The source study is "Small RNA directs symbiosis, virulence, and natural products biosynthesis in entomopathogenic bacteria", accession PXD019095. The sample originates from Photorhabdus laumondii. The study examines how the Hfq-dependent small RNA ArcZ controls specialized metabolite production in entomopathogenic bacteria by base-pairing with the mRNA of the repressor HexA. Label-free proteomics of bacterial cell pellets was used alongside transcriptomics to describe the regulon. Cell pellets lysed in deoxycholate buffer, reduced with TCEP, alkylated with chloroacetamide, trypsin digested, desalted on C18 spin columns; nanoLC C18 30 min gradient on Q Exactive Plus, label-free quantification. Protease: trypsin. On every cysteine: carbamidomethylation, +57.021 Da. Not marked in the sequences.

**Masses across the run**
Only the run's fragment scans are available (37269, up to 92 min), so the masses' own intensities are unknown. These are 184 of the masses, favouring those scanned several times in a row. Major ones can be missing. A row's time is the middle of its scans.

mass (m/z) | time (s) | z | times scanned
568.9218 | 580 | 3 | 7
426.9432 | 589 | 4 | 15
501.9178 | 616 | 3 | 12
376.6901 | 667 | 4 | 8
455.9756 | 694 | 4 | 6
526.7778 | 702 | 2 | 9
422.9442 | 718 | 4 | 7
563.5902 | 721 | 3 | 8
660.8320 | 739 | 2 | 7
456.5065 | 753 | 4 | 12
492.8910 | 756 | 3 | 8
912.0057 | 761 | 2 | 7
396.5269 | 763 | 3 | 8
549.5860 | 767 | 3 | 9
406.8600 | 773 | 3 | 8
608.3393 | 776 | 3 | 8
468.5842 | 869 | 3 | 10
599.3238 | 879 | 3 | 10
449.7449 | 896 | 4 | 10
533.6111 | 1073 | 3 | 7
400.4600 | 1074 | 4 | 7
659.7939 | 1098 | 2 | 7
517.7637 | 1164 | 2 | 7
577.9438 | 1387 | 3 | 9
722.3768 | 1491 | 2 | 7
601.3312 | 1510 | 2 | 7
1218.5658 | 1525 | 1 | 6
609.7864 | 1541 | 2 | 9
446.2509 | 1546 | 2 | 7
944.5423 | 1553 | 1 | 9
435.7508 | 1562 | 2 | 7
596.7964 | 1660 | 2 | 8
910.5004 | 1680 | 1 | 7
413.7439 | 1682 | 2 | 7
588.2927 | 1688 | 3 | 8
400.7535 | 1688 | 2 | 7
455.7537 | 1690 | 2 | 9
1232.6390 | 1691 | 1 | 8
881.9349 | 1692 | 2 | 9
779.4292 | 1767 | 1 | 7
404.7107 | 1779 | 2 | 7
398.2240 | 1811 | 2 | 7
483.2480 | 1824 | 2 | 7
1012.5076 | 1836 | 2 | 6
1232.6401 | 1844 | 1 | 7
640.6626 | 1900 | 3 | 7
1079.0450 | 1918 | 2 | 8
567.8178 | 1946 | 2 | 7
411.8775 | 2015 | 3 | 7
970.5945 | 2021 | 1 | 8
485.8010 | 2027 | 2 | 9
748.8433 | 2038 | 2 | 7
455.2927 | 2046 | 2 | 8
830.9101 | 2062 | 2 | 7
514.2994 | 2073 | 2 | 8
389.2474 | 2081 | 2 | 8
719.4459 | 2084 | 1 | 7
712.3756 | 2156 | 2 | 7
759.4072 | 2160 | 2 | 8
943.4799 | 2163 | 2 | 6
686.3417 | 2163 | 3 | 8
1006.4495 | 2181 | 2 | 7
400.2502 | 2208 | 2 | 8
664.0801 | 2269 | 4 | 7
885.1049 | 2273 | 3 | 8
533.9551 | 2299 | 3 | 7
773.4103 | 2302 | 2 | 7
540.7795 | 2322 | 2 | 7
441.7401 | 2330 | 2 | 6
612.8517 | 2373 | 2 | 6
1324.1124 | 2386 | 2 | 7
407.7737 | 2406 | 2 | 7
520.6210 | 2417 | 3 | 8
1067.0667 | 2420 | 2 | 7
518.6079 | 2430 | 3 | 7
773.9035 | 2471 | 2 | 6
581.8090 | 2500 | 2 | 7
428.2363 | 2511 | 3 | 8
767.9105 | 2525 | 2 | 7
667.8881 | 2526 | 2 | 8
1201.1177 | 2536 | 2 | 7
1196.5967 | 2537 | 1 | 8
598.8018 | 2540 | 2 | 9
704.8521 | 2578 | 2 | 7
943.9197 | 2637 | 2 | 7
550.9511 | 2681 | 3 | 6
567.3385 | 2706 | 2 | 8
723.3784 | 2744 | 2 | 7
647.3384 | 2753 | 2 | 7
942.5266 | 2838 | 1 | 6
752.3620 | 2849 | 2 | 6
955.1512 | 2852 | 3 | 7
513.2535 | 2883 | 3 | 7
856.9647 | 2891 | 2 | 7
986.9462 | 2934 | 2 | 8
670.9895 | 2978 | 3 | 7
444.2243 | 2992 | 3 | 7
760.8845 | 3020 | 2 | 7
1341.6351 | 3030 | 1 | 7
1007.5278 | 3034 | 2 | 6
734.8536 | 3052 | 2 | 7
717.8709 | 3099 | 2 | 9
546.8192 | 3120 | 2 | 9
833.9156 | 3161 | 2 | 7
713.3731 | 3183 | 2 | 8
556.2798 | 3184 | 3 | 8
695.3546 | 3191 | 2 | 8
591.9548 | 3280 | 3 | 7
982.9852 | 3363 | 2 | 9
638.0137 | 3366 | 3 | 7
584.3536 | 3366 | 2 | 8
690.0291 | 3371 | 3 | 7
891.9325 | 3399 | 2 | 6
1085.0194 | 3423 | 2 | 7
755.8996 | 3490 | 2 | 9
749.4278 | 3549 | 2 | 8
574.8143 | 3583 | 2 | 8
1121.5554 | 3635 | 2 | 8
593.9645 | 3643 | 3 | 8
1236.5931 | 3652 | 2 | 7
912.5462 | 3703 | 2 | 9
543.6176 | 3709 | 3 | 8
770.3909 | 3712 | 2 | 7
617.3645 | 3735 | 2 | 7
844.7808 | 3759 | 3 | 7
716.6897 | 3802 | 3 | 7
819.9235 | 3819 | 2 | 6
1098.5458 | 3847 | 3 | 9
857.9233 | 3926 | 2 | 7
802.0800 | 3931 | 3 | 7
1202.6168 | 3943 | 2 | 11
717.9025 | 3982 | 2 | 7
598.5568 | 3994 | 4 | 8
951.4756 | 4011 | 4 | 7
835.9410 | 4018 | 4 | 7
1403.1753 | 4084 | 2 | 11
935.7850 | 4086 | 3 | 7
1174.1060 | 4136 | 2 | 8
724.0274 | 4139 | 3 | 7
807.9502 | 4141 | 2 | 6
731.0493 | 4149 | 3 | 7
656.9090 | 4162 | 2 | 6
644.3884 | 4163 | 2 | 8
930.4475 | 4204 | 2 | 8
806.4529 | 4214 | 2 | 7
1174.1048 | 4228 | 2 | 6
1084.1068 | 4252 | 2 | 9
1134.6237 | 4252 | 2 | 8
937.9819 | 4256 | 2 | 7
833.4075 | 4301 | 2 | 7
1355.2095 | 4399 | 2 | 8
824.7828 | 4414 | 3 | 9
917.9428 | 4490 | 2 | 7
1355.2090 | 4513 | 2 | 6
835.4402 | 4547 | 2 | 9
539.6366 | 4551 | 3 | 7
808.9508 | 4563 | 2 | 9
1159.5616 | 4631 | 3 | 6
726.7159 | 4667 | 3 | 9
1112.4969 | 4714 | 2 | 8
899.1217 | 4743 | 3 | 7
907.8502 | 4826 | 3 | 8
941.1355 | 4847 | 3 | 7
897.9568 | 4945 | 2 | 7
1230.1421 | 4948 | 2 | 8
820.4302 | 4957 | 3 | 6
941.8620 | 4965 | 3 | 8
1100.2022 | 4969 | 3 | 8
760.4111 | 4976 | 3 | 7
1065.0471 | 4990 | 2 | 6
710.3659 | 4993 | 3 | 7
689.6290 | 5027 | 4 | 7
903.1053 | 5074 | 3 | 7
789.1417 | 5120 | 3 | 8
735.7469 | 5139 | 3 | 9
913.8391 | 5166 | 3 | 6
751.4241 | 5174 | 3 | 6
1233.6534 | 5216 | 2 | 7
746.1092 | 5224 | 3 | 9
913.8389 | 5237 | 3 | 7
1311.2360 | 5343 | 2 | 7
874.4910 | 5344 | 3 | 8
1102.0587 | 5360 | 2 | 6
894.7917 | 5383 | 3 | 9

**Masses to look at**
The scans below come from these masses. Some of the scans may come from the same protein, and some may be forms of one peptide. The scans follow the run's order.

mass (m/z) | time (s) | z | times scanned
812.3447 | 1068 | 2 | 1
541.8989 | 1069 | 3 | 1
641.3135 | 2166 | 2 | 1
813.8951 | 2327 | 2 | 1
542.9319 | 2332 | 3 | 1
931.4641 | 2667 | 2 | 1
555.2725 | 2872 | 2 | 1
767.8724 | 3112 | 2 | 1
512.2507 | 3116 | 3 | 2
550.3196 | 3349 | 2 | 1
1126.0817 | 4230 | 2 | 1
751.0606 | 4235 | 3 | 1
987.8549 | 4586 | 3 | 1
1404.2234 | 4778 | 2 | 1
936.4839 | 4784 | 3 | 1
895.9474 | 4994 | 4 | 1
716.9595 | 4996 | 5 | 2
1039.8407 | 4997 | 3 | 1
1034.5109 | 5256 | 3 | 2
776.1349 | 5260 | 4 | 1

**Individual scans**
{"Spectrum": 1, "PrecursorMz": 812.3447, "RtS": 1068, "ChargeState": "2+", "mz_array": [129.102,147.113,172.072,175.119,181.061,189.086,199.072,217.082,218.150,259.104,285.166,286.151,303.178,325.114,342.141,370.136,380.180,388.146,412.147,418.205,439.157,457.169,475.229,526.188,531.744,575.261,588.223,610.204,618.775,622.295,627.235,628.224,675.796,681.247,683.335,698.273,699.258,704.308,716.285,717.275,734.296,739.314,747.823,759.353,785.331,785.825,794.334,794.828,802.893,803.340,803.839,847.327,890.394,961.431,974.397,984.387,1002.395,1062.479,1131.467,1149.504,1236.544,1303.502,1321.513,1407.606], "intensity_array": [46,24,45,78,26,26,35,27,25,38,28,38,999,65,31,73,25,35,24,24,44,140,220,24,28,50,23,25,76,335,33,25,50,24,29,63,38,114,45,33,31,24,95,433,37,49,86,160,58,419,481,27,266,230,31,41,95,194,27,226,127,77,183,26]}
Possible identities:
1. ESGNSSTAMHFGDQR - 0.99
Identified fragments: 172.07 int(GN); 175.12 y1; 189.09 a2; 199.07 b2-H2O; 217.08 b2; 259.10 int(SGN); 285.17 y2-H2O; 286.15 y2-NH3; 303.18 y2; 370.14 b4-H2O; 388.15 b4; 418.21 y3; 457.17 b5-H2O; 475.23 y4; 531.74 y9++; 575.26 y10++; 618.78 y11++; 622.30 y5; 675.80 y12++; 704.31 y13++; 716.29 b8-H2O; 717.28 b8-NH3; 734.30 b8; 739.31 y14-NH3++; 747.82 y14++; 759.35 y6; 803.34 p-H2O++; 803.84 p-NH3++; 847.33 b9-H2O; 890.39 y7; 961.43 y8; 974.40 a10; 984.39 b10-H2O; 1002.40 b10; 1062.48 y9; 1236.54 y11; 1303.50 b13-H2O; 1321.51 b13; 1407.61 y13

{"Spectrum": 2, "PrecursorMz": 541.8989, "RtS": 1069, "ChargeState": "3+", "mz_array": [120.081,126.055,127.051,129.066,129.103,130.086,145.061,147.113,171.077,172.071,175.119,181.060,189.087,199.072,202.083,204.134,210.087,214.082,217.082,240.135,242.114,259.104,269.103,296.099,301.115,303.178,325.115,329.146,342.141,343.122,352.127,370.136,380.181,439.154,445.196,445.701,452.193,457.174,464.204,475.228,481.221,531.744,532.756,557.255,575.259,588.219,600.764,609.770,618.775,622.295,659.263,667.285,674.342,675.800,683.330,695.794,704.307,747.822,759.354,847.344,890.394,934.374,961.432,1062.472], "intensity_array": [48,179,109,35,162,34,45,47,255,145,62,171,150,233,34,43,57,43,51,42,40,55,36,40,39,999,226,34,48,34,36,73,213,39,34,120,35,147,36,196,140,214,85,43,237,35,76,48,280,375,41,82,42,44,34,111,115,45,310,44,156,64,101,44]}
The same neutral mass as scan 1, in a different charge state and at about the same time. Recurring here: that scan's y8, y9, y9++, y10++, y11++, y12++, y13++ and y14++.
Possible identities:
1. ESGNSSTAMHFGDQR - 0.99
Identified fragments: 120.08 imm(F); 127.05 int(SG-H2O); 145.06 int(SG); 172.07 int(GN); 175.12 y1; 189.09 a2; 199.07 b2-H2O; 202.08 int(NS); 217.08 b2; 259.10 int(SGN); 269.10 int(MH); 301.12 int(GDQ); 303.18 y2; 370.14 b4-H2O; 380.18 y6++; 445.70 y7++; 475.23 y4; 481.22 y8++; 531.74 y9++; 575.26 y10++; 609.77 y11-H2O++; 618.78 y11++; 622.30 y5; 667.29 y12-NH3++; 675.80 y12++; 695.79 y13-NH3++; 704.31 y13++; 747.82 y14++; 759.35 y6; 890.39 y7; 961.43 y8; 1062.47 y9

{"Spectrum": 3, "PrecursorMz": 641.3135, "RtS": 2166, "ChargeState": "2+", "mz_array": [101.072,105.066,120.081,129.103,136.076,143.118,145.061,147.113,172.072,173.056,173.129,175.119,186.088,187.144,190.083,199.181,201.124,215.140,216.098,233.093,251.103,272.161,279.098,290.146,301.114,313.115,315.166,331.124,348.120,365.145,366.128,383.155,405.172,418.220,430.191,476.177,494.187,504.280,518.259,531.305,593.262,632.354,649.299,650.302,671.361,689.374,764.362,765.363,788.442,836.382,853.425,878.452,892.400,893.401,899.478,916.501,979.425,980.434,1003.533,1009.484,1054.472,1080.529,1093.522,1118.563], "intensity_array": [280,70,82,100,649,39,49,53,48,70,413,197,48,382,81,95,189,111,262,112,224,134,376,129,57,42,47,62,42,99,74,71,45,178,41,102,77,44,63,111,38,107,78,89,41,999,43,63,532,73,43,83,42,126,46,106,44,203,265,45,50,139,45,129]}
Possible identities:
1. YDSQVGTLGWR - 0.99
Identified fragments: 101.07 imm(Q); 136.08 imm(Y); 175.12 y1; 187.14 int(TL-CO); 215.14 int(TL); 216.10 int(SQ); 251.10 a2; 272.16 int(GTL); 279.10 b2; 313.12 int(DSQ-H2O); 315.17 int(SQV); 331.12 int(DSQ); 348.12 b3-H2O; 366.13 b3; 418.22 y3; 430.19 int(DSQV); 476.18 b4-H2O; 494.19 b4; 531.31 y4; 593.26 b5; 632.35 y5; 671.36 y6-H2O; 689.37 y6; 788.44 y7; 899.48 y8-NH3; 916.50 y8; 1003.53 y9; 1118.56 y10
Likely interfering peptide: DGQSGWMLDDR (2+), giving 173.06 b2; 290.15 y2; 301.11 b3; 405.17 y3; 518.26 y4; 649.30 y5; 892.40 y7; 979.43 y8

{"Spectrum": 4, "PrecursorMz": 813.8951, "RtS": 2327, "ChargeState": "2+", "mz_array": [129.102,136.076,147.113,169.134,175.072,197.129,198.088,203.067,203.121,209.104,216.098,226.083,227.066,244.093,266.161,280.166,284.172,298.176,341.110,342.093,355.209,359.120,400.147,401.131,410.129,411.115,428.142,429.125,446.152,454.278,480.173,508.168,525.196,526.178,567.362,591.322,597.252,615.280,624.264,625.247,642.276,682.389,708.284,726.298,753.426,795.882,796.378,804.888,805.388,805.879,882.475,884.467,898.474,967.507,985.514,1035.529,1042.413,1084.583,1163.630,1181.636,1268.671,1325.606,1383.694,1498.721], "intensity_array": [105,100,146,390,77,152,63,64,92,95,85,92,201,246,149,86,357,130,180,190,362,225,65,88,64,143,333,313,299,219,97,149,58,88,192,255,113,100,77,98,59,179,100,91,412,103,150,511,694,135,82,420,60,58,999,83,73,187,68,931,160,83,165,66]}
Possible identities:
1. QDDSPVTMADIVAHK - 0.99
Identified fragments: 129.10 y1-H2O; 147.11 y1; 169.13 int(PV-CO); 175.07 int(DS-CO); 197.13 int(PV); 203.07 int(DS); 209.10 int(AH); 216.10 a2; 226.08 b2-H2O; 227.07 b2-NH3; 244.09 b2; 266.16 y2-H2O; 280.17 int(PVT-H2O); 284.17 y2; 298.18 int(PVT); 341.11 b3-H2O; 342.09 b3-NH3; 355.21 y3; 359.12 b3; 428.14 b4-H2O; 429.13 b4-NH3; 446.15 b4; 454.28 y4; 525.20 b5-H2O; 526.18 b5-NH3; 567.36 y5; 591.32 y11++; 615.28 int(PVTMAD); 624.26 b6-H2O; 625.25 b6-NH3; 642.28 b6; 682.39 y6; 726.30 b7-NH3; 753.43 y7; 804.89 p-H2O++; 805.39 p-NH3++; 805.88 p-NH3++ 13C; 884.47 y8; 967.51 y9-H2O; 985.51 y9; 1042.41 b10-H2O; 1084.58 y10; 1163.63 y11-H2O; 1181.64 y11; 1268.67 y12; 1325.61 b13-H2O; 1383.69 y13; 1498.72 y14

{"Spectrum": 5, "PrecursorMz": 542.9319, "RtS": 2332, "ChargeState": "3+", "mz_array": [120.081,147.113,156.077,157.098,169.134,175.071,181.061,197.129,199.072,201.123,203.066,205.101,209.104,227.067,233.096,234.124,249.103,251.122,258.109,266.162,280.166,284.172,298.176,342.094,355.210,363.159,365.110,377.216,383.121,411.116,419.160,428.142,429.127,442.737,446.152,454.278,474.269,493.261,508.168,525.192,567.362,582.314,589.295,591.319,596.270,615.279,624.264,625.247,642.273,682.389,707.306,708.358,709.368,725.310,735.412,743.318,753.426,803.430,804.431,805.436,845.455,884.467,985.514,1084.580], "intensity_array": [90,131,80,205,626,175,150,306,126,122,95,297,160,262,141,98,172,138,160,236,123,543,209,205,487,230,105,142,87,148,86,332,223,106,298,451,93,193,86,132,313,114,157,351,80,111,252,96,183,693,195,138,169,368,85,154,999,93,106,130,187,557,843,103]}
The same neutral mass as scan 4, in a different charge state and at about the same time. Shared peaks include that scan's y4, y5, y6, y7, y8, y9, y10 and y11++.
Possible identities:
1. QDDSPVTMADIVAHK - 0.99
Identified fragments: 147.11 y1; 169.13 int(PV-CO); 175.07 int(DS-CO); 197.13 int(PV); 201.12 int(VT); 203.07 int(DS); 205.10 int(TM-CO); 209.10 int(AH); 227.07 b2-NH3; 233.10 int(TM); 266.16 y2-H2O; 280.17 int(PVT-H2O); 284.17 y2; 298.18 int(PVT); 342.09 b3-NH3; 355.21 y3; 377.22 y7++; 419.16 int(TMAD); 428.14 b4-H2O; 429.13 b4-NH3; 442.74 y8++; 446.15 b4; 454.28 y4; 493.26 y9++; 525.19 b5-H2O; 567.36 y5; 582.31 y11-H2O++; 591.32 y11++; 615.28 int(PVTMAD); 624.26 b6-H2O; 625.25 b6-NH3; 642.27 b6; 682.39 y6; 725.31 b7-H2O; 735.41 y7-H2O; 743.32 b7; 753.43 y7; 884.47 y8; 985.51 y9; 1084.58 y10

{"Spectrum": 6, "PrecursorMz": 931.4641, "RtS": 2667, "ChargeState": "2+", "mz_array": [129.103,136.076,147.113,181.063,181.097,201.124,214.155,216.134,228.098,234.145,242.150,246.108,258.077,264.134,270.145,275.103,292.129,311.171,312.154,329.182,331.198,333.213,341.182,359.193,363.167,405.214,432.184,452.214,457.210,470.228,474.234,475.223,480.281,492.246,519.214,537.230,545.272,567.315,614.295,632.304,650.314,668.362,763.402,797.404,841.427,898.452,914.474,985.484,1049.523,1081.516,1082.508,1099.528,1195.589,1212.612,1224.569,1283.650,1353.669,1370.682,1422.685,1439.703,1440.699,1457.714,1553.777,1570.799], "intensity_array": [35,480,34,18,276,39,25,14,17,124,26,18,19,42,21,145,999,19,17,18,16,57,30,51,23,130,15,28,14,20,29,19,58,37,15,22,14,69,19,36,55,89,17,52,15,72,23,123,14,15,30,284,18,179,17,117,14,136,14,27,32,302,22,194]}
Possible identities:
1. YQISSAINSTETSFVSK - 0.99
Identified fragments: 129.10 y1-H2O; 136.08 imm(Y); 147.11 y1; 201.12 int(IS); 214.16 int(QI-CO); 216.13 y2-H2O; 228.10 int(SSA-H2O); 234.15 y2; 242.15 int(QI); 246.11 int(SSA); 264.13 a2; 275.10 b2-NH3; 292.13 b2; 311.17 int(QIS-H2O); 329.18 int(QIS); 333.21 y3; 359.19 int(ISSA); 405.21 b3; 474.23 b4-H2O; 475.22 b4-NH3; 480.28 y4; 492.25 b4; 567.32 y5; 632.30 b6-H2O; 650.31 b6; 668.36 y6; 763.40 b7; 797.40 y7; 898.45 y8; 985.48 y9; 1081.52 y10-H2O; 1082.51 y10-NH3; 1099.53 y10; 1195.59 y11-NH3; 1212.61 y11; 1283.65 y12; 1370.68 y13; 1439.70 y14-H2O; 1440.70 y14-NH3; 1457.71 y14; 1553.78 y15-NH3; 1570.80 y15

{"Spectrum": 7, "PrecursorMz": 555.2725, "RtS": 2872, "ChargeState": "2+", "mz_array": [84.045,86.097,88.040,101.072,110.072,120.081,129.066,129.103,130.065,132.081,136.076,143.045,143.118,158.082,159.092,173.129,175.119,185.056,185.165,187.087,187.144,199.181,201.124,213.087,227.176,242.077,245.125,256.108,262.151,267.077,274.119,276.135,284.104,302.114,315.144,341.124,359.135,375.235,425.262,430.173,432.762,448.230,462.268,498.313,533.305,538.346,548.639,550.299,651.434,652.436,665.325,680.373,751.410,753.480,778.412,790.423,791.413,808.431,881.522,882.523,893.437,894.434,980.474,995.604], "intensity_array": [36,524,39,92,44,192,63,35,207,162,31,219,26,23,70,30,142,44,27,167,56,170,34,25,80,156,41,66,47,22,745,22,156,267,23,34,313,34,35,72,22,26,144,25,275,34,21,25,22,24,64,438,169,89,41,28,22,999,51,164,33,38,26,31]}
Possible identities:
1. DWGAFASISR - 0.99
Identified fragments: 86.10 imm(L/I); 88.04 a1; 120.08 imm(F); 159.09 imm(W); 173.13 int(SI-CO); 175.12 y1; 201.12 int(SI); 245.13 y2-NH3; 262.15 y2; 274.12 a2; 276.14 int(GAF); 284.10 b2-H2O; 302.11 b2; 315.14 int(WGA); 341.12 b3-H2O; 359.14 b3; 375.24 y3; 430.17 b4; 462.27 y4; 533.31 y5; 680.37 y6; 751.41 y7; 790.42 y8-H2O; 791.41 y8-NH3; 808.43 y8
Likely interfering peptide: GASDLDDLFR (2+), giving 129.07 b2; 550.30 y4; 665.33 y5; 778.41 y6; 893.44 y7; 980.47 y8

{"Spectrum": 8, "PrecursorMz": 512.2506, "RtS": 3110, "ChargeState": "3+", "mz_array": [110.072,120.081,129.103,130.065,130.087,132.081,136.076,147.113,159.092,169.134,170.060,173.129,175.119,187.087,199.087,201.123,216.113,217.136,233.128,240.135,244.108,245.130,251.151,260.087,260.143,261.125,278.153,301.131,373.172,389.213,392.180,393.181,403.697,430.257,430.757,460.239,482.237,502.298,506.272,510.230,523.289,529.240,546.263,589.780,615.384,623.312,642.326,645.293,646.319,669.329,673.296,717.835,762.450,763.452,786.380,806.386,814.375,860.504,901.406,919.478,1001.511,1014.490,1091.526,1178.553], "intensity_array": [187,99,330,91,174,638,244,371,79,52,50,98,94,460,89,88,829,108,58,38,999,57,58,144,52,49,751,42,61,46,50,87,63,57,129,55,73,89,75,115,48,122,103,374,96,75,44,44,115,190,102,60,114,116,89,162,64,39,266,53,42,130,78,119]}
Possible identities:
1. GWISGDLHYLDMK - 0.99
Identified fragments: 110.07 imm(H); 129.10 y1-H2O; 130.09 y1-NH3; 136.08 imm(Y); 147.11 y1; 159.09 imm(W); 173.13 int(IS-CO); 201.12 int(IS); 216.11 a2; 244.11 b2; 251.15 int(LH); 260.09 int(SGD); 260.14 y2-H2O; 261.13 y2-NH3; 278.15 y2; 301.13 int(HY); 373.17 int(ISGD); 392.18 int(YLD); 393.18 y3; 403.70 y6++; 460.24 y7++; 529.24 int(DLHY); 546.26 y9++; 589.78 y10++; 646.32 y11++; 669.33 y5; 806.39 y6; 919.48 y7; 1091.53 y9; 1178.55 y10
Likely interfering peptide: YPFLLVDR (2+), giving 175.12 y1; 389.21 y3; 502.30 y4; 615.38 y5; 762.45 y6

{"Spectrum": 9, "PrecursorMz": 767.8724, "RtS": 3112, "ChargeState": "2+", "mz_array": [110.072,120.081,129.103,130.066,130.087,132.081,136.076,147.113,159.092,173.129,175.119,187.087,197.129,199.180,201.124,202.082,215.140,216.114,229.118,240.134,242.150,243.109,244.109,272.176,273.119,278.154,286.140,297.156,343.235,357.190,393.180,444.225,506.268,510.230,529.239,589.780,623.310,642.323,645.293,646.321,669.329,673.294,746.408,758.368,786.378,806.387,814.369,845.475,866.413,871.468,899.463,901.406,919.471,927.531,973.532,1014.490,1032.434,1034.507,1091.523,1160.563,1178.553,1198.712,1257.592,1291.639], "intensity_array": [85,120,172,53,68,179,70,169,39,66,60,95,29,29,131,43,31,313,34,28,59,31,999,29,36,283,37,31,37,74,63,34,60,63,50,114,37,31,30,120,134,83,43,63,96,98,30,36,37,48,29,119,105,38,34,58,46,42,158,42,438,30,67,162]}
The same neutral mass as scan 8, at another charge and at about the same time. Recurring here: that scan's y3, y5, y6, y7, y9, y10, y10++ and y11++.
Possible identities:
1. GWISGDLHYLDMK - 0.99
Identified fragments: 110.07 imm(H); 129.10 y1-H2O; 130.09 y1-NH3; 136.08 imm(Y); 147.11 y1; 159.09 imm(W); 173.13 int(IS-CO); 201.12 int(IS); 216.11 a2; 229.12 int(DL); 244.11 b2; 278.15 y2; 286.14 int(GDL); 357.19 b3; 393.18 y3; 444.23 b4; 506.27 y4; 529.24 int(DLHY); 589.78 y10++; 646.32 y11++; 669.33 y5; 806.39 y6; 866.41 b8; 919.47 y7; 1034.51 y8; 1091.52 y9; 1178.55 y10; 1257.59 b11; 1291.64 y11

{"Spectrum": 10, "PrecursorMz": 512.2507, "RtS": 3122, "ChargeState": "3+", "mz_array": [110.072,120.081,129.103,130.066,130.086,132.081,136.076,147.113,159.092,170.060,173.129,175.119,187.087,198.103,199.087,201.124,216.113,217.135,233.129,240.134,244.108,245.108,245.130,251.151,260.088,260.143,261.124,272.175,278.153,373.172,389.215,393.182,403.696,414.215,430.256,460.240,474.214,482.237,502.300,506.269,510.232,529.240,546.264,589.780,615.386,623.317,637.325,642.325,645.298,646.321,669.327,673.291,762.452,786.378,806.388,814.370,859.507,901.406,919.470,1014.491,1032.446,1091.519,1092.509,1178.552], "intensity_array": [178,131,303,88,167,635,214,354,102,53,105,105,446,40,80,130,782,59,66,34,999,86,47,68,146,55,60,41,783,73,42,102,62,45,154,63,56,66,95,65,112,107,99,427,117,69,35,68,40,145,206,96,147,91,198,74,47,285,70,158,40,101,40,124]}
The same neutral mass as scan 9, in a different charge state and at about the same time. Recurring here: scan 9's y4, y5, y6, y7, y9, y10, y10++ and y11++.
Possible identities:
1. GWISGDLHYLDMK - 0.99
Identified fragments: 110.07 imm(H); 129.10 y1-H2O; 130.09 y1-NH3; 136.08 imm(Y); 147.11 y1; 159.09 imm(W); 173.13 int(IS-CO); 201.12 int(IS); 216.11 a2; 244.11 b2; 245.11 b2 13C; 251.15 int(LH); 260.09 int(SGD); 260.14 y2-H2O; 261.12 y2-NH3; 278.15 y2; 373.17 int(ISGD); 393.18 y3; 403.70 y6++; 414.22 int(LHY); 460.24 y7++; 506.27 y4; 529.24 int(DLHY); 546.26 y9++; 589.78 y10++; 646.32 y11++; 669.33 y5; 806.39 y6; 919.47 y7; 1091.52 y9; 1092.51 y9 13C; 1178.55 y10
Likely interfering peptide: YPFLLVDR (2+), giving 175.12 y1; 389.22 y3; 502.30 y4; 615.39 y5; 762.45 y6; 859.51 y7

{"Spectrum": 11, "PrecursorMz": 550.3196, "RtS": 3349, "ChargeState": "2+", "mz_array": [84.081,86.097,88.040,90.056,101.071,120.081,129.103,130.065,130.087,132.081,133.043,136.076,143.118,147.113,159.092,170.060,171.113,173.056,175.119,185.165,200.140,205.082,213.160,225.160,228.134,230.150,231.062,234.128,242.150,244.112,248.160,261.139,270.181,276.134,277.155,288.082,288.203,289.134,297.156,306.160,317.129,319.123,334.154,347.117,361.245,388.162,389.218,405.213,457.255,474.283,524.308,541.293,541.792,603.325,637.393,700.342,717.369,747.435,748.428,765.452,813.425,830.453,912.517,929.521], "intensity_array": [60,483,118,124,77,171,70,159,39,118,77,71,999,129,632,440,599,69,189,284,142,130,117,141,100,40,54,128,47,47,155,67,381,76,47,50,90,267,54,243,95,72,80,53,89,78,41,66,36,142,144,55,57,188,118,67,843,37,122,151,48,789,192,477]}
Possible identities:
1. GIVLNEWLR - 0.99
Identified fragments: 86.10 imm(L/I); 143.12 a2; 159.09 imm(W); 171.11 b2; 175.12 y1; 185.17 int(IV-CO); 200.14 int(LN-CO); 213.16 int(IV); 228.13 int(LN); 270.18 b3; 288.20 y2; 457.26 y3-NH3; 474.28 y3; 603.33 y4; 700.34 y5-NH3; 717.37 y5; 813.43 y6-NH3; 830.45 y6; 929.52 y7
Likely interfering peptide: WFQIYLTK (2+), giving 147.11 y1; 248.16 y2; 334.15 b2; 361.25 y3; 524.31 y4; 637.39 y5; 765.45 y6; 912.52 y7

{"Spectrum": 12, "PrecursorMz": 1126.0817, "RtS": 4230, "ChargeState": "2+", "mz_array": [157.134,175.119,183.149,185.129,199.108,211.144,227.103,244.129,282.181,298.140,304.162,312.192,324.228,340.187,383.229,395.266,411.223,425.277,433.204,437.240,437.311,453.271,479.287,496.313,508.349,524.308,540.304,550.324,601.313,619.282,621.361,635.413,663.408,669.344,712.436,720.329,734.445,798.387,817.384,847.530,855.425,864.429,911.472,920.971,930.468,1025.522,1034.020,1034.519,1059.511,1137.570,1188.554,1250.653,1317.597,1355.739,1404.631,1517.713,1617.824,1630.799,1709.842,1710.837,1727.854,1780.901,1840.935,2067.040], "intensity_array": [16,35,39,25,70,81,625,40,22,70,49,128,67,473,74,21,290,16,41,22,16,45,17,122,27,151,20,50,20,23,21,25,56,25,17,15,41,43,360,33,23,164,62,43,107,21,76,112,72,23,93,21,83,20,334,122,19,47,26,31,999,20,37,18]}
Possible identities:
1. IAPEIPLLSEEELPTWEER - 0.99
Identified fragments: 157.13 a2; 175.12 y1; 183.15 int(IP-CO); 185.13 b2; 199.11 int(PT); 211.14 int(IP); 227.10 int(PE); 282.18 b3; 298.14 int(APE); 304.16 y2; 312.19 int(LPT); 324.23 int(IPL); 340.19 int(PEI); 383.23 a4; 411.22 b4; 433.20 y3; 437.24 int(PEIP); 437.31 int(IPLL); 453.27 int(EIPL); 496.31 a5; 524.31 b5; 540.30 int(PLLSE); 550.32 int(PEIPL); 619.28 y4; 621.36 b6; 663.41 int(PEIPLL); 669.34 int(PLLSEE); 720.33 y5; 734.45 b7; 817.38 y6; 847.53 b8; 855.43 y14-H2O++; 864.43 y14++; 920.97 y15++; 930.47 y7; 1034.02 y17++; 1034.52 y17++ 13C; 1059.51 y8; 1188.55 y9; 1317.60 y10; 1404.63 y11; 1517.71 y12; 1630.80 y13; 1709.84 y14-H2O; 1710.84 y14-NH3; 1727.85 y14; 1840.94 y15; 2067.04 y17

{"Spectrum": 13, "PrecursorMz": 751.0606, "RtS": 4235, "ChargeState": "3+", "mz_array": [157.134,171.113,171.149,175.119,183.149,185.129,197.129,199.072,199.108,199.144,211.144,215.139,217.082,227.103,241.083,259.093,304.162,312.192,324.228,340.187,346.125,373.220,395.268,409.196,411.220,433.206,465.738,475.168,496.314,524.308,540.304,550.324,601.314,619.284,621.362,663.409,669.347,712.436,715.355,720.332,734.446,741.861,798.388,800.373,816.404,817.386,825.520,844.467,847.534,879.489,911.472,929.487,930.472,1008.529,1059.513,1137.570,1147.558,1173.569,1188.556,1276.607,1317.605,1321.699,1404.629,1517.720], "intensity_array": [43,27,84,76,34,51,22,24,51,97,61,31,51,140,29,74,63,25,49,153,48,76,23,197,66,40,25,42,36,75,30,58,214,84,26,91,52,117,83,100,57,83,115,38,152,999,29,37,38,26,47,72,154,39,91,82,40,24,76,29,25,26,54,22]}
Same neutral mass as scan 12, at another charge and at about the same time. Shared peaks include that scan's y5, y6, y7, y8, y9, y10, y11 and y12.
Possible identities:
1. IAPEIPLLSEEELPTWEER - 0.90
Identified fragments: 157.13 a2; 171.11 int(PT-CO); 175.12 y1; 183.15 int(IP-CO); 185.13 b2; 199.07 int(SE-H2O); 199.11 int(PT); 211.14 int(IP); 217.08 int(SE); 227.10 int(PE); 241.08 int(EE-H2O); 259.09 int(EE); 304.16 y2; 312.19 int(LPT); 324.23 int(IPL); 340.19 int(PEI); 346.13 int(SEE); 409.20 y6++; 411.22 int(APEI); 433.21 y3; 465.74 y7++; 475.17 int(SEEE); 496.31 a5; 524.31 b5; 540.30 int(PLLSE); 550.32 int(PEIPL); 619.28 y4; 621.36 b6; 663.41 int(PEIPLL); 669.35 int(PLLSEE); 720.33 y5; 734.45 b7; 817.39 y6; 847.53 b8; 930.47 y7; 1059.51 y8; 1188.56 y9; 1317.61 y10; 1321.70 b12; 1404.63 y11; 1517.72 y12
Likely interfering peptide: VVITATQMMESMITNPMPTR (3+), giving 199.14 b2; 373.22 y3; 601.31 y5; 715.36 y6; 816.40 y7; 844.47 b8; 929.49 y8; 1147.56 y10; 1276.61 y11

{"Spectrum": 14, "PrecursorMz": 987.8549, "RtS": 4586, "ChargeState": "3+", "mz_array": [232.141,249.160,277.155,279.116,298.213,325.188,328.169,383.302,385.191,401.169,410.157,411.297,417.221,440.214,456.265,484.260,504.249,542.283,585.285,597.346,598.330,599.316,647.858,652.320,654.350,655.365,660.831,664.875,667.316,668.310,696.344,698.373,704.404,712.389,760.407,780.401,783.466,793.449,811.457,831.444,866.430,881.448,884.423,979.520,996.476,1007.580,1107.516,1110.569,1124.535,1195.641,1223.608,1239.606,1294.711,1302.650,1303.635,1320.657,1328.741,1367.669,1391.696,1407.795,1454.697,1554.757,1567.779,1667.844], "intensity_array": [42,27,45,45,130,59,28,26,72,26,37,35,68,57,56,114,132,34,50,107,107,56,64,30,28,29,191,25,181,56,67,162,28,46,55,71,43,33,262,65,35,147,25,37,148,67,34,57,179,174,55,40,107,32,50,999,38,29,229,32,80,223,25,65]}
Possible identities:
1. IALIDEGVPVMGVIYAPVQDTLYSGQGR - 0.99
Identified fragments: 232.14 y2; 249.16 int(IY-CO); 277.16 int(IY); 298.21 b3; 325.19 int(PVQ); 328.17 int(PVM); 383.30 a4; 385.19 int(PVMG); 401.17 int(DEGV); 411.30 b4; 417.22 y4; 440.21 int(PVQD); 484.26 int(PVMGV); 504.25 y5; 597.35 int(PVMGVI); 652.32 y12-NH3++; 654.35 int(PVQDTL); 655.37 b6; 660.83 y12++; 667.32 y6; 668.31 y6 13C; 696.34 y13++; 712.39 b7; 780.40 y7; 783.47 a8; 793.45 b8-H2O; 811.46 b8; 881.45 y8; 996.48 y9; 1007.58 b10; 1107.52 y10-NH3; 1124.54 y10; 1195.64 b12; 1223.61 y11; 1294.71 b13; 1302.65 y12-H2O; 1303.64 y12-NH3; 1320.66 y12; 1391.70 y13; 1407.80 b14; 1554.76 y14; 1667.84 y15

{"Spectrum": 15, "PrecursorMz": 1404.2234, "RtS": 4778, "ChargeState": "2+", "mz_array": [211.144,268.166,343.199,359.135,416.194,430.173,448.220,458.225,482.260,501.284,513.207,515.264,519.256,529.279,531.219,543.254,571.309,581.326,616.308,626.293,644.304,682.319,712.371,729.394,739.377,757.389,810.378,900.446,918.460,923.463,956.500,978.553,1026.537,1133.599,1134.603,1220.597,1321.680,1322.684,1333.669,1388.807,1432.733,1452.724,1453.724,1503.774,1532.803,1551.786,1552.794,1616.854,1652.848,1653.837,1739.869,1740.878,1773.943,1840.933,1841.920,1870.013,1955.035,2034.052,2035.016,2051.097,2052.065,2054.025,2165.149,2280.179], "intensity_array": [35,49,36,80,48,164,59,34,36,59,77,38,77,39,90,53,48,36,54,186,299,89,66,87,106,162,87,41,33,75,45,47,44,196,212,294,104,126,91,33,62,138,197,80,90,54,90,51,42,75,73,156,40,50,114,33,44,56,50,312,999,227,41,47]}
Possible identities:
1. ITAGWDIPLTSTVMTSPIIQYAWDK - 0.99
Identified fragments: 268.17 b3-H2O; 343.20 b4; 359.14 int(GWD); 416.19 int(TAGW); 430.17 int(AGWD); 448.22 y3; 501.28 a5; 519.26 y4; 529.28 b5; 616.31 a6; 626.29 b6-H2O; 644.30 b6; 682.32 y5; 729.39 a7; 739.38 b7-H2O; 757.39 b7; 810.38 y6; 923.46 y7; 1133.60 y9; 1134.60 y9 13C; 1321.68 y11; 1322.68 y11 13C; 1452.72 y12; 1453.72 y12 13C; 1551.79 y13; 1552.79 y13 13C; 1652.85 y14; 1653.84 y14 13C; 1739.87 y15; 1840.93 y16

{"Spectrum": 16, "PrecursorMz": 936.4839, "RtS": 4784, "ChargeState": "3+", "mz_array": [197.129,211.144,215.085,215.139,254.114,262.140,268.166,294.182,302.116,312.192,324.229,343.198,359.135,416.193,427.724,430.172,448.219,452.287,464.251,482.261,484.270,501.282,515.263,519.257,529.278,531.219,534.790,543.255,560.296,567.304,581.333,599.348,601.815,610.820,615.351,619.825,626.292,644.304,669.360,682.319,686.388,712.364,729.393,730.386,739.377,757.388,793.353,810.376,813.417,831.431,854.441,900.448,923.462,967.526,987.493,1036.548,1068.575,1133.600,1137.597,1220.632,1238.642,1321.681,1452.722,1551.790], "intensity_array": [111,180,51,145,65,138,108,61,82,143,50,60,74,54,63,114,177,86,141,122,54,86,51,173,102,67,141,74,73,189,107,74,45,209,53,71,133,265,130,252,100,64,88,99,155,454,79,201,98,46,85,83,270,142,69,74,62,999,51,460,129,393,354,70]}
The same neutral mass as scan 15, at another charge and at about the same time. Recurring here: that scan's y4, y5, y6, y7, y9, y11, y12 and y13.
Possible identities:
1. ITAGWDIPLTSTVMTSPIIQYAWDK - 0.99
Identified fragments: 197.13 b2-H2O; 211.14 int(IP); 215.14 b2; 262.14 y2; 268.17 b3-H2O; 294.18 int(PLT-H2O); 302.12 int(WD); 312.19 int(PLT); 324.23 int(IPL); 343.20 b4; 359.14 int(GWD); 416.19 int(TAGW); 430.17 int(AGWD); 448.22 y3; 452.29 int(PIIQ); 501.28 a5; 519.26 y4; 529.28 b5; 567.30 y9++; 599.35 int(PLTSTV); 601.82 y10-H2O++; 610.82 y10++; 615.35 int(PIIQY); 626.29 b6-H2O; 644.30 b6; 682.32 y5; 686.39 int(PIIQYA); 729.39 a7; 739.38 b7-H2O; 757.39 b7; 793.35 y6-NH3; 810.38 y6; 854.44 b8; 923.46 y7; 967.53 b9; 1036.55 y8; 1068.58 b10; 1133.60 y9; 1137.60 b11-H2O; 1220.63 y10; 1238.64 b12-H2O; 1321.68 y11; 1452.72 y12; 1551.79 y13

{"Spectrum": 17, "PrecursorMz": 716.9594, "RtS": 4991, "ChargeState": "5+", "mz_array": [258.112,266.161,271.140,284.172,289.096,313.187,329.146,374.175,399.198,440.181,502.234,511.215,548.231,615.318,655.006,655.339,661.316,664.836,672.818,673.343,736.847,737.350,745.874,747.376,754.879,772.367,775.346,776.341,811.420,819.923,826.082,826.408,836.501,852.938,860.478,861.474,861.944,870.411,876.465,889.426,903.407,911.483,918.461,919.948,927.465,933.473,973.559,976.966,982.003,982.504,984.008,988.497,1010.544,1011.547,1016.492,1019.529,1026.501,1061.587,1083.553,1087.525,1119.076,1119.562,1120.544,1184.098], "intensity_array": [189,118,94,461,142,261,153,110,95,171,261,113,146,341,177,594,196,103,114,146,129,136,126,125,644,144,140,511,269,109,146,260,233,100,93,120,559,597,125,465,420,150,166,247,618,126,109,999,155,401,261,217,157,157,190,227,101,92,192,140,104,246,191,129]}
Possible identities:
1. MLEQICQLAQEAGAAIMTIYQDEHPLKVDHK - 0.99
Identified fragments: 258.11 int(EQ); 266.16 y2-H2O; 271.14 int(AGAA); 284.17 y2; 289.10 int(CQ); 313.19 int(QLA); 329.15 int(AQE); 374.18 b3; 399.20 y3; 502.23 b4; 615.32 b5; 664.84 y11-NH3++; 673.34 y11++; 745.87 y12-H2O++; 754.88 y12++; 775.35 b6; 811.42 y13++; 836.50 y7; 852.94 y14-H2O++; 861.94 y14++; 903.41 b7; 918.46 y15-H2O++; 927.47 y15++; 973.56 y8; 984.01 y16++; 988.50 a8; 1016.49 b8; 1019.53 y17++; 1083.55 y19++; 1087.53 b9; 1119.08 y20++; 1119.56 y20++ 13C

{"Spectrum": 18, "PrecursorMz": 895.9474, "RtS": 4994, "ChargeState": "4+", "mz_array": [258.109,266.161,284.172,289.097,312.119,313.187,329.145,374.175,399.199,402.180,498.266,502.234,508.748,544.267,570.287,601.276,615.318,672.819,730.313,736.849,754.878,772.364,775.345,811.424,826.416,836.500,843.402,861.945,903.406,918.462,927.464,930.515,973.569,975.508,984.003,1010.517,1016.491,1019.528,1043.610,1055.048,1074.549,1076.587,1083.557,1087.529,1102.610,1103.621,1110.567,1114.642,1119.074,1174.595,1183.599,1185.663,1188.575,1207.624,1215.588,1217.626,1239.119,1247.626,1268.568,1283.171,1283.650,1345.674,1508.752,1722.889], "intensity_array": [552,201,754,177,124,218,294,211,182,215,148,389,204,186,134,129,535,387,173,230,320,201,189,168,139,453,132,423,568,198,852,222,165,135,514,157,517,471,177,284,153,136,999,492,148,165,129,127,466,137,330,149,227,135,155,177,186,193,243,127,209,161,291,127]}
The same neutral mass as scan 17, in a different charge state and at about the same time. Recurring here: that scan's y12++, y13++, y14++, y15++, y16++, y17++, y19++ and y20++.
Possible identities:
1. MLEQICQLAQEAGAAIMTIYQDEHPLKVDHK - 0.99
Identified fragments: 258.11 int(EQ); 266.16 y2-H2O; 284.17 y2; 289.10 int(CQ); 313.19 int(QLA); 329.15 int(AQE); 374.18 b3; 399.20 y3; 402.18 int(QIC); 498.27 y4; 502.23 b4; 615.32 b5; 754.88 y12++; 775.35 b6; 811.42 y13++; 836.50 y7; 861.95 y14++; 903.41 b7; 918.46 y15-H2O++; 927.46 y15++; 973.57 y8; 984.00 y16++; 1010.52 y17-H2O++; 1016.49 b8; 1019.53 y17++; 1055.05 y18++; 1074.55 y19-H2O++; 1083.56 y19++; 1087.53 b9; 1102.61 y9; 1103.62 y9 13C; 1110.57 y20-NH3++; 1119.07 y20++; 1174.60 y21-H2O++; 1183.60 y21++; 1215.59 b10; 1217.63 y10; 1239.12 y22-NH3++; 1247.63 y22++; 1345.67 y11; 1508.75 y12; 1722.89 y14

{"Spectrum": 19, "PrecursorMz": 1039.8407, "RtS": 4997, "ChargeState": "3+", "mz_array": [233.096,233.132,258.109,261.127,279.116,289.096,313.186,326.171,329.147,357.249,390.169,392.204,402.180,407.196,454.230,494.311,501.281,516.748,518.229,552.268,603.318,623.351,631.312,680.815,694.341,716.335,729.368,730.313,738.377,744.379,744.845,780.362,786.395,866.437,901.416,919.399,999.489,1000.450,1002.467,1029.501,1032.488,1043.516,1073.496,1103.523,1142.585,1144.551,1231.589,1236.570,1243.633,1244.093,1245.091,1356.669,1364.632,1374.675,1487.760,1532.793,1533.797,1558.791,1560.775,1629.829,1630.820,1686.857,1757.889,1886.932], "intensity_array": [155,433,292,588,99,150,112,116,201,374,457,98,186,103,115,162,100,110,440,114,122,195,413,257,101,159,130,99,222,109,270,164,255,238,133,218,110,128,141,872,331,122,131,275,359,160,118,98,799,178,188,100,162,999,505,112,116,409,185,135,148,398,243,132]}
Possible identities:
1. M(+15.99)LEQICQLAQEAGAAIMTIYQDEHPLK - 0.99
Identified fragments: 233.10 int(MT); 233.13 a2; 258.11 int(EQ); 261.13 b2; 289.10 int(CQ); 313.19 int(QLA); 326.17 b3-CH4SO; 329.15 int(AQE); 357.25 y3; 390.17 b3; 402.18 int(QIC); 454.23 b4-CH4SO; 494.31 y4; 518.23 b4; 603.32 a5; 623.35 y5; 631.31 b5; 738.38 y6; 744.38 y12++; 866.44 y7; 919.40 b7; 999.49 y18-NH3++; 1029.50 y8; 1032.49 b8; 1043.52 y19++; 1103.52 b9; 1142.59 y9; 1231.59 b10; 1243.63 y10; 1244.09 y22++; 1356.67 y11-H2O; 1374.68 y11; 1487.76 y12; 1558.79 y13; 1629.83 y14; 1630.82 y14 13C; 1686.86 y15; 1757.89 y16; 1886.93 y17

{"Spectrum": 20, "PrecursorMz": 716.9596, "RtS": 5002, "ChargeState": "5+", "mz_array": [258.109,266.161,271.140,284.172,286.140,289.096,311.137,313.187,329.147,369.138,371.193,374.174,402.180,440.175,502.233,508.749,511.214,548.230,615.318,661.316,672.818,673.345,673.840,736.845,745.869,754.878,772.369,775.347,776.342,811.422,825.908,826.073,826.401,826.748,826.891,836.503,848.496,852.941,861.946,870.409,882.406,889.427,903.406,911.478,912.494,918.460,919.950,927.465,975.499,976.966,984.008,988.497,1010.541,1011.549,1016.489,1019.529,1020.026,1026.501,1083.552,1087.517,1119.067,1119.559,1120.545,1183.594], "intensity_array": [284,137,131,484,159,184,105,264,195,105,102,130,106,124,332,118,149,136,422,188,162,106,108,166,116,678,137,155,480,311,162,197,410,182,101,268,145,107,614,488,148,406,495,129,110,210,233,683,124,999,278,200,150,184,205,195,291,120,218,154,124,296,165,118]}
The same precursor as scan 17 and at about the same time. Recurring here: scan 17's y12++, y13++, y14++, y15++, y16++, y17++, y19++ and y20++.
Possible identities:
1. MLEQICQLAQEAGAAIMTIYQDEHPLKVDHK - 0.99
Identified fragments: 258.11 int(EQ); 266.16 y2-H2O; 271.14 int(AGAA); 284.17 y2; 289.10 int(CQ); 311.14 int(AQE-H2O); 313.19 int(QLA); 329.15 int(AQE); 371.19 int(LEQ); 374.17 b3; 402.18 int(QIC); 502.23 b4; 615.32 b5; 673.35 y11++; 673.84 y11++ 13C; 745.87 y12-H2O++; 754.88 y12++; 775.35 b6; 811.42 y13++; 836.50 y7; 852.94 y14-H2O++; 861.95 y14++; 903.41 b7; 918.46 y15-H2O++; 927.47 y15++; 975.50 y16-NH3++; 984.01 y16++; 988.50 a8; 1016.49 b8; 1019.53 y17++; 1020.03 y17++ 13C; 1083.55 y19++; 1087.52 b9; 1119.07 y20++; 1119.56 y20++ 13C; 1183.59 y21++

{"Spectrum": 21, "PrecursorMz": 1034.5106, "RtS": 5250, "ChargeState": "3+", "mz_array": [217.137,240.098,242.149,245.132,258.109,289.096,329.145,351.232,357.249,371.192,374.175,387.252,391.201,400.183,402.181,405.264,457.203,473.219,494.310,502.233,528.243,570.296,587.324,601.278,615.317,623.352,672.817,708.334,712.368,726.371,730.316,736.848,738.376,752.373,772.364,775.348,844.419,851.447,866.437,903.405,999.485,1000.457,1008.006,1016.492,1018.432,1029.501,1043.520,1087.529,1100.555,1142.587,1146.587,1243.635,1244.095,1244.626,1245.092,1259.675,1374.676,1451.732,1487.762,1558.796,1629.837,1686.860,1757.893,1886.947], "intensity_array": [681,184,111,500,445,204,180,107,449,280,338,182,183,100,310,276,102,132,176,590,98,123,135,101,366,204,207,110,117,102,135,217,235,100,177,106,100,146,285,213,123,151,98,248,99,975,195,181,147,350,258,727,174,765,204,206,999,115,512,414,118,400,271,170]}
Against scan 19, this peptide measures about 15.99 Da lighter. Recurring here: scan 19's y12, y13, y14, y15, y16, y17, y19++ and y22++. Moved by the same mass: that scan's b2 to 245.13, b3 to 374.18, b4 to 502.23, b5 to 615.32, b7 to 903.41.
Possible identities:
1. MLEQICQLAQEAGAAIMTIYQDEHPLK - 0.99
Identified fragments: 217.14 a2; 240.10 int(EQ-H2O); 242.15 int(QI); 245.13 b2; 258.11 int(EQ); 289.10 int(CQ); 329.15 int(AQE); 357.25 y3; 371.19 int(LEQ); 374.18 b3; 400.18 int(AQEA); 402.18 int(QIC); 473.22 int(CQLA); 494.31 y4; 502.23 b4; 587.32 a5; 615.32 b5; 623.35 y5; 738.38 y6; 775.35 b6; 866.44 y7; 903.41 b7; 1008.01 y18++; 1016.49 b8; 1029.50 y8; 1043.52 y19++; 1087.53 b9; 1142.59 y9; 1243.64 y10; 1244.10 y22++; 1244.63 y10 13C; 1374.68 y11; 1487.76 y12; 1558.80 y13; 1629.84 y14; 1686.86 y15; 1757.89 y16; 1886.95 y17

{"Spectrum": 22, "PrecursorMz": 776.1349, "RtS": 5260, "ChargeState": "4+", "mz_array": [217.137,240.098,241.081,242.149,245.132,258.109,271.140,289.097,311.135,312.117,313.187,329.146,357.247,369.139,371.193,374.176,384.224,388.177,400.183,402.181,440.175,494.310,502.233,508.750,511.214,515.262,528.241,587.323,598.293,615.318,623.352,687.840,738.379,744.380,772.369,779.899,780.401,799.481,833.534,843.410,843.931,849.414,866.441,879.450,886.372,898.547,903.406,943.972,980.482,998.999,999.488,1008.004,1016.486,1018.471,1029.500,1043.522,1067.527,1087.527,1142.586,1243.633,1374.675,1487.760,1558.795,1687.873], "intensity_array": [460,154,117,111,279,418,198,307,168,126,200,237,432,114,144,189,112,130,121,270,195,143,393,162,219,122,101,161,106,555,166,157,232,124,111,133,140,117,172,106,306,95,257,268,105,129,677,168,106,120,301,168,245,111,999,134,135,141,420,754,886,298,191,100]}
The same neutral mass as scan 21, in a different charge state and at about the same time. The peaks in common include that scan's y8, y9, y10, y11, y12, y13, y18++ and y19++.
Possible identities:
1. MLEQICQLAQEAGAAIMTIYQDEHPLK - 0.99
Identified fragments: 217.14 a2; 240.10 int(EQ-H2O); 242.15 int(QI); 245.13 b2; 258.11 int(EQ); 271.14 int(AGAA); 289.10 int(CQ); 311.14 int(AQE-H2O); 313.19 int(QLA); 329.15 int(AQE); 357.25 y3; 371.19 int(LEQ); 374.18 b3; 400.18 int(AQEA); 402.18 int(QIC); 494.31 y4; 502.23 b4; 515.26 int(ICQL); 587.32 a5; 598.29 b5-NH3; 615.32 b5; 623.35 y5; 687.84 y11++; 738.38 y6; 744.38 y12++; 779.90 y13++; 780.40 y13++ 13C; 843.93 y15++; 849.41 y7-NH3; 866.44 y7; 879.45 y16++; 886.37 b7-NH3; 903.41 b7; 943.97 y17++; 999.00 y18-H2O++; 1008.00 y18++; 1016.49 b8; 1029.50 y8; 1043.52 y19++; 1087.53 b9; 1142.59 y9; 1243.63 y10; 1374.68 y11; 1487.76 y12; 1558.80 y13

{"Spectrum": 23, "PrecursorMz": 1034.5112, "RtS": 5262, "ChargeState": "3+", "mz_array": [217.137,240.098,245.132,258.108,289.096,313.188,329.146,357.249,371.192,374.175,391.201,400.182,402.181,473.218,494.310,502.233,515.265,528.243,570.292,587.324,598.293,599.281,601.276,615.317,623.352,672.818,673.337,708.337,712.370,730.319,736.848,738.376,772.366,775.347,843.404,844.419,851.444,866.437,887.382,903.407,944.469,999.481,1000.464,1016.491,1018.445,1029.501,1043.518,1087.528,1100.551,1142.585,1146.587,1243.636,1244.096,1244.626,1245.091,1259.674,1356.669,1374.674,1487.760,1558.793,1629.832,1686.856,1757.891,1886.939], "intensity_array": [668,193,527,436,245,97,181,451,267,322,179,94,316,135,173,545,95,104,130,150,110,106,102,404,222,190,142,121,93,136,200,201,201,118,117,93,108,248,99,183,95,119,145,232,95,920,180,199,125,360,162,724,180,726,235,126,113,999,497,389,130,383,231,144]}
The same neutral mass as scan 22, in a different charge state and at about the same time. Shared peaks include that scan's y7, y8, y9, y10, y11, y12, y13 and y19++.
Possible identities:
1. MLEQICQLAQEAGAAIMTIYQDEHPLK - 0.99
Identified fragments: 217.14 a2; 240.10 int(EQ-H2O); 245.13 b2; 258.11 int(EQ); 289.10 int(CQ); 313.19 int(QLA); 329.15 int(AQE); 357.25 y3; 371.19 int(LEQ); 374.18 b3; 400.18 int(AQEA); 402.18 int(QIC); 473.22 int(CQLA); 494.31 y4; 502.23 b4; 515.27 int(ICQL); 587.32 a5; 598.29 b5-NH3; 615.32 b5; 623.35 y5; 738.38 y6; 775.35 b6; 866.44 y7; 903.41 b7; 1016.49 b8; 1029.50 y8; 1043.52 y19++; 1087.53 b9; 1142.59 y9; 1243.64 y10; 1244.10 y22++; 1244.63 y10 13C; 1356.67 y11-H2O; 1374.67 y11; 1487.76 y12; 1558.79 y13; 1629.83 y14; 1686.86 y15; 1757.89 y16; 1886.94 y17

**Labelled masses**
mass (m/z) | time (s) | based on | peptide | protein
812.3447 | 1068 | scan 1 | ESGNSSTAMHFGDQR | Autotransporter domain-containing protein (A0A6L9JJC8)
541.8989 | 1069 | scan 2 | ESGNSSTAMHFGDQR | Autotransporter domain-containing protein (A0A6L9JJC8)
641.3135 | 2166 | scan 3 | YDSQVGTLGWR | Autotransporter domain-containing protein (A0A6L9JJC8)
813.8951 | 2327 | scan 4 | QDDSPVTMADIVAHK | cysQ
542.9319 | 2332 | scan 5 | QDDSPVTMADIVAHK | cysQ
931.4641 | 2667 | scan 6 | YQISSAINSTETSFVSK | Autotransporter domain-containing protein (A0A6L9JJC8)
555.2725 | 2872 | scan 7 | DWGAFASISR | Autotransporter domain-containing protein (A0A6L9JJC8)
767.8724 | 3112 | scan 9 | GWISGDLHYLDMK | Autotransporter domain-containing protein (A0A6L9JJC8)
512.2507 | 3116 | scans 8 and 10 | GWISGDLHYLDMK | Autotransporter domain-containing protein (A0A6L9JJC8)
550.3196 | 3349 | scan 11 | GIVLNEWLR | Autotransporter domain-containing protein (A0A6L9JJC8)
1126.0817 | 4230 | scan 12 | IAPEIPLLSEEELPTWEER | cysQ
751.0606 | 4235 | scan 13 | IAPEIPLLSEEELPTWEER | cysQ
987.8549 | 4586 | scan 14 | IALIDEGVPVMGVIYAPVQDTLYSGQGR | cysQ
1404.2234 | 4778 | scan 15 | ITAGWDIPLTSTVMTSPIIQYAWDK | Autotransporter domain-containing protein (A0A6L9JJC8)
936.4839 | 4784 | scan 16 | ITAGWDIPLTSTVMTSPIIQYAWDK | Autotransporter domain-containing protein (A0A6L9JJC8)
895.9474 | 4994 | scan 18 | MLEQICQLAQEAGAAIMTIYQDEHPLKVDHK | cysQ
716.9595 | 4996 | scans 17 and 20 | MLEQICQLAQEAGAAIMTIYQDEHPLKVDHK | cysQ
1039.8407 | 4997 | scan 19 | M(+15.99)LEQICQLAQEAGAAIMTIYQDEHPLK | cysQ
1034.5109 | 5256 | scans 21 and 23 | MLEQICQLAQEAGAAIMTIYQDEHPLK | cysQ
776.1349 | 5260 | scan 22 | MLEQICQLAQEAGAAIMTIYQDEHPLK | cysQ

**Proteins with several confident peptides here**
- Scans 1, 2, 3, 6, 7, 8, 9, 10, 11, 15 and 16: 7 peptides of Autotransporter domain-containing protein (GPY51_04790, A0A6L9JJC8). These scans cover residues 458-470, 477-485, 500-524, 532-557, 582-598 and 620-629 of its 649 residues.
- Scans 4, 5, 12, 13, 14, 17, 18, 19, 20, 21, 22 and 23: 5 peptides of 3'(2'),5'-bisphosphate nucleotidase CysQ (cysQ, A0A6L9JSW5). These scans cover residues 1-46, 55-73 and 102-129 of its 247 residues.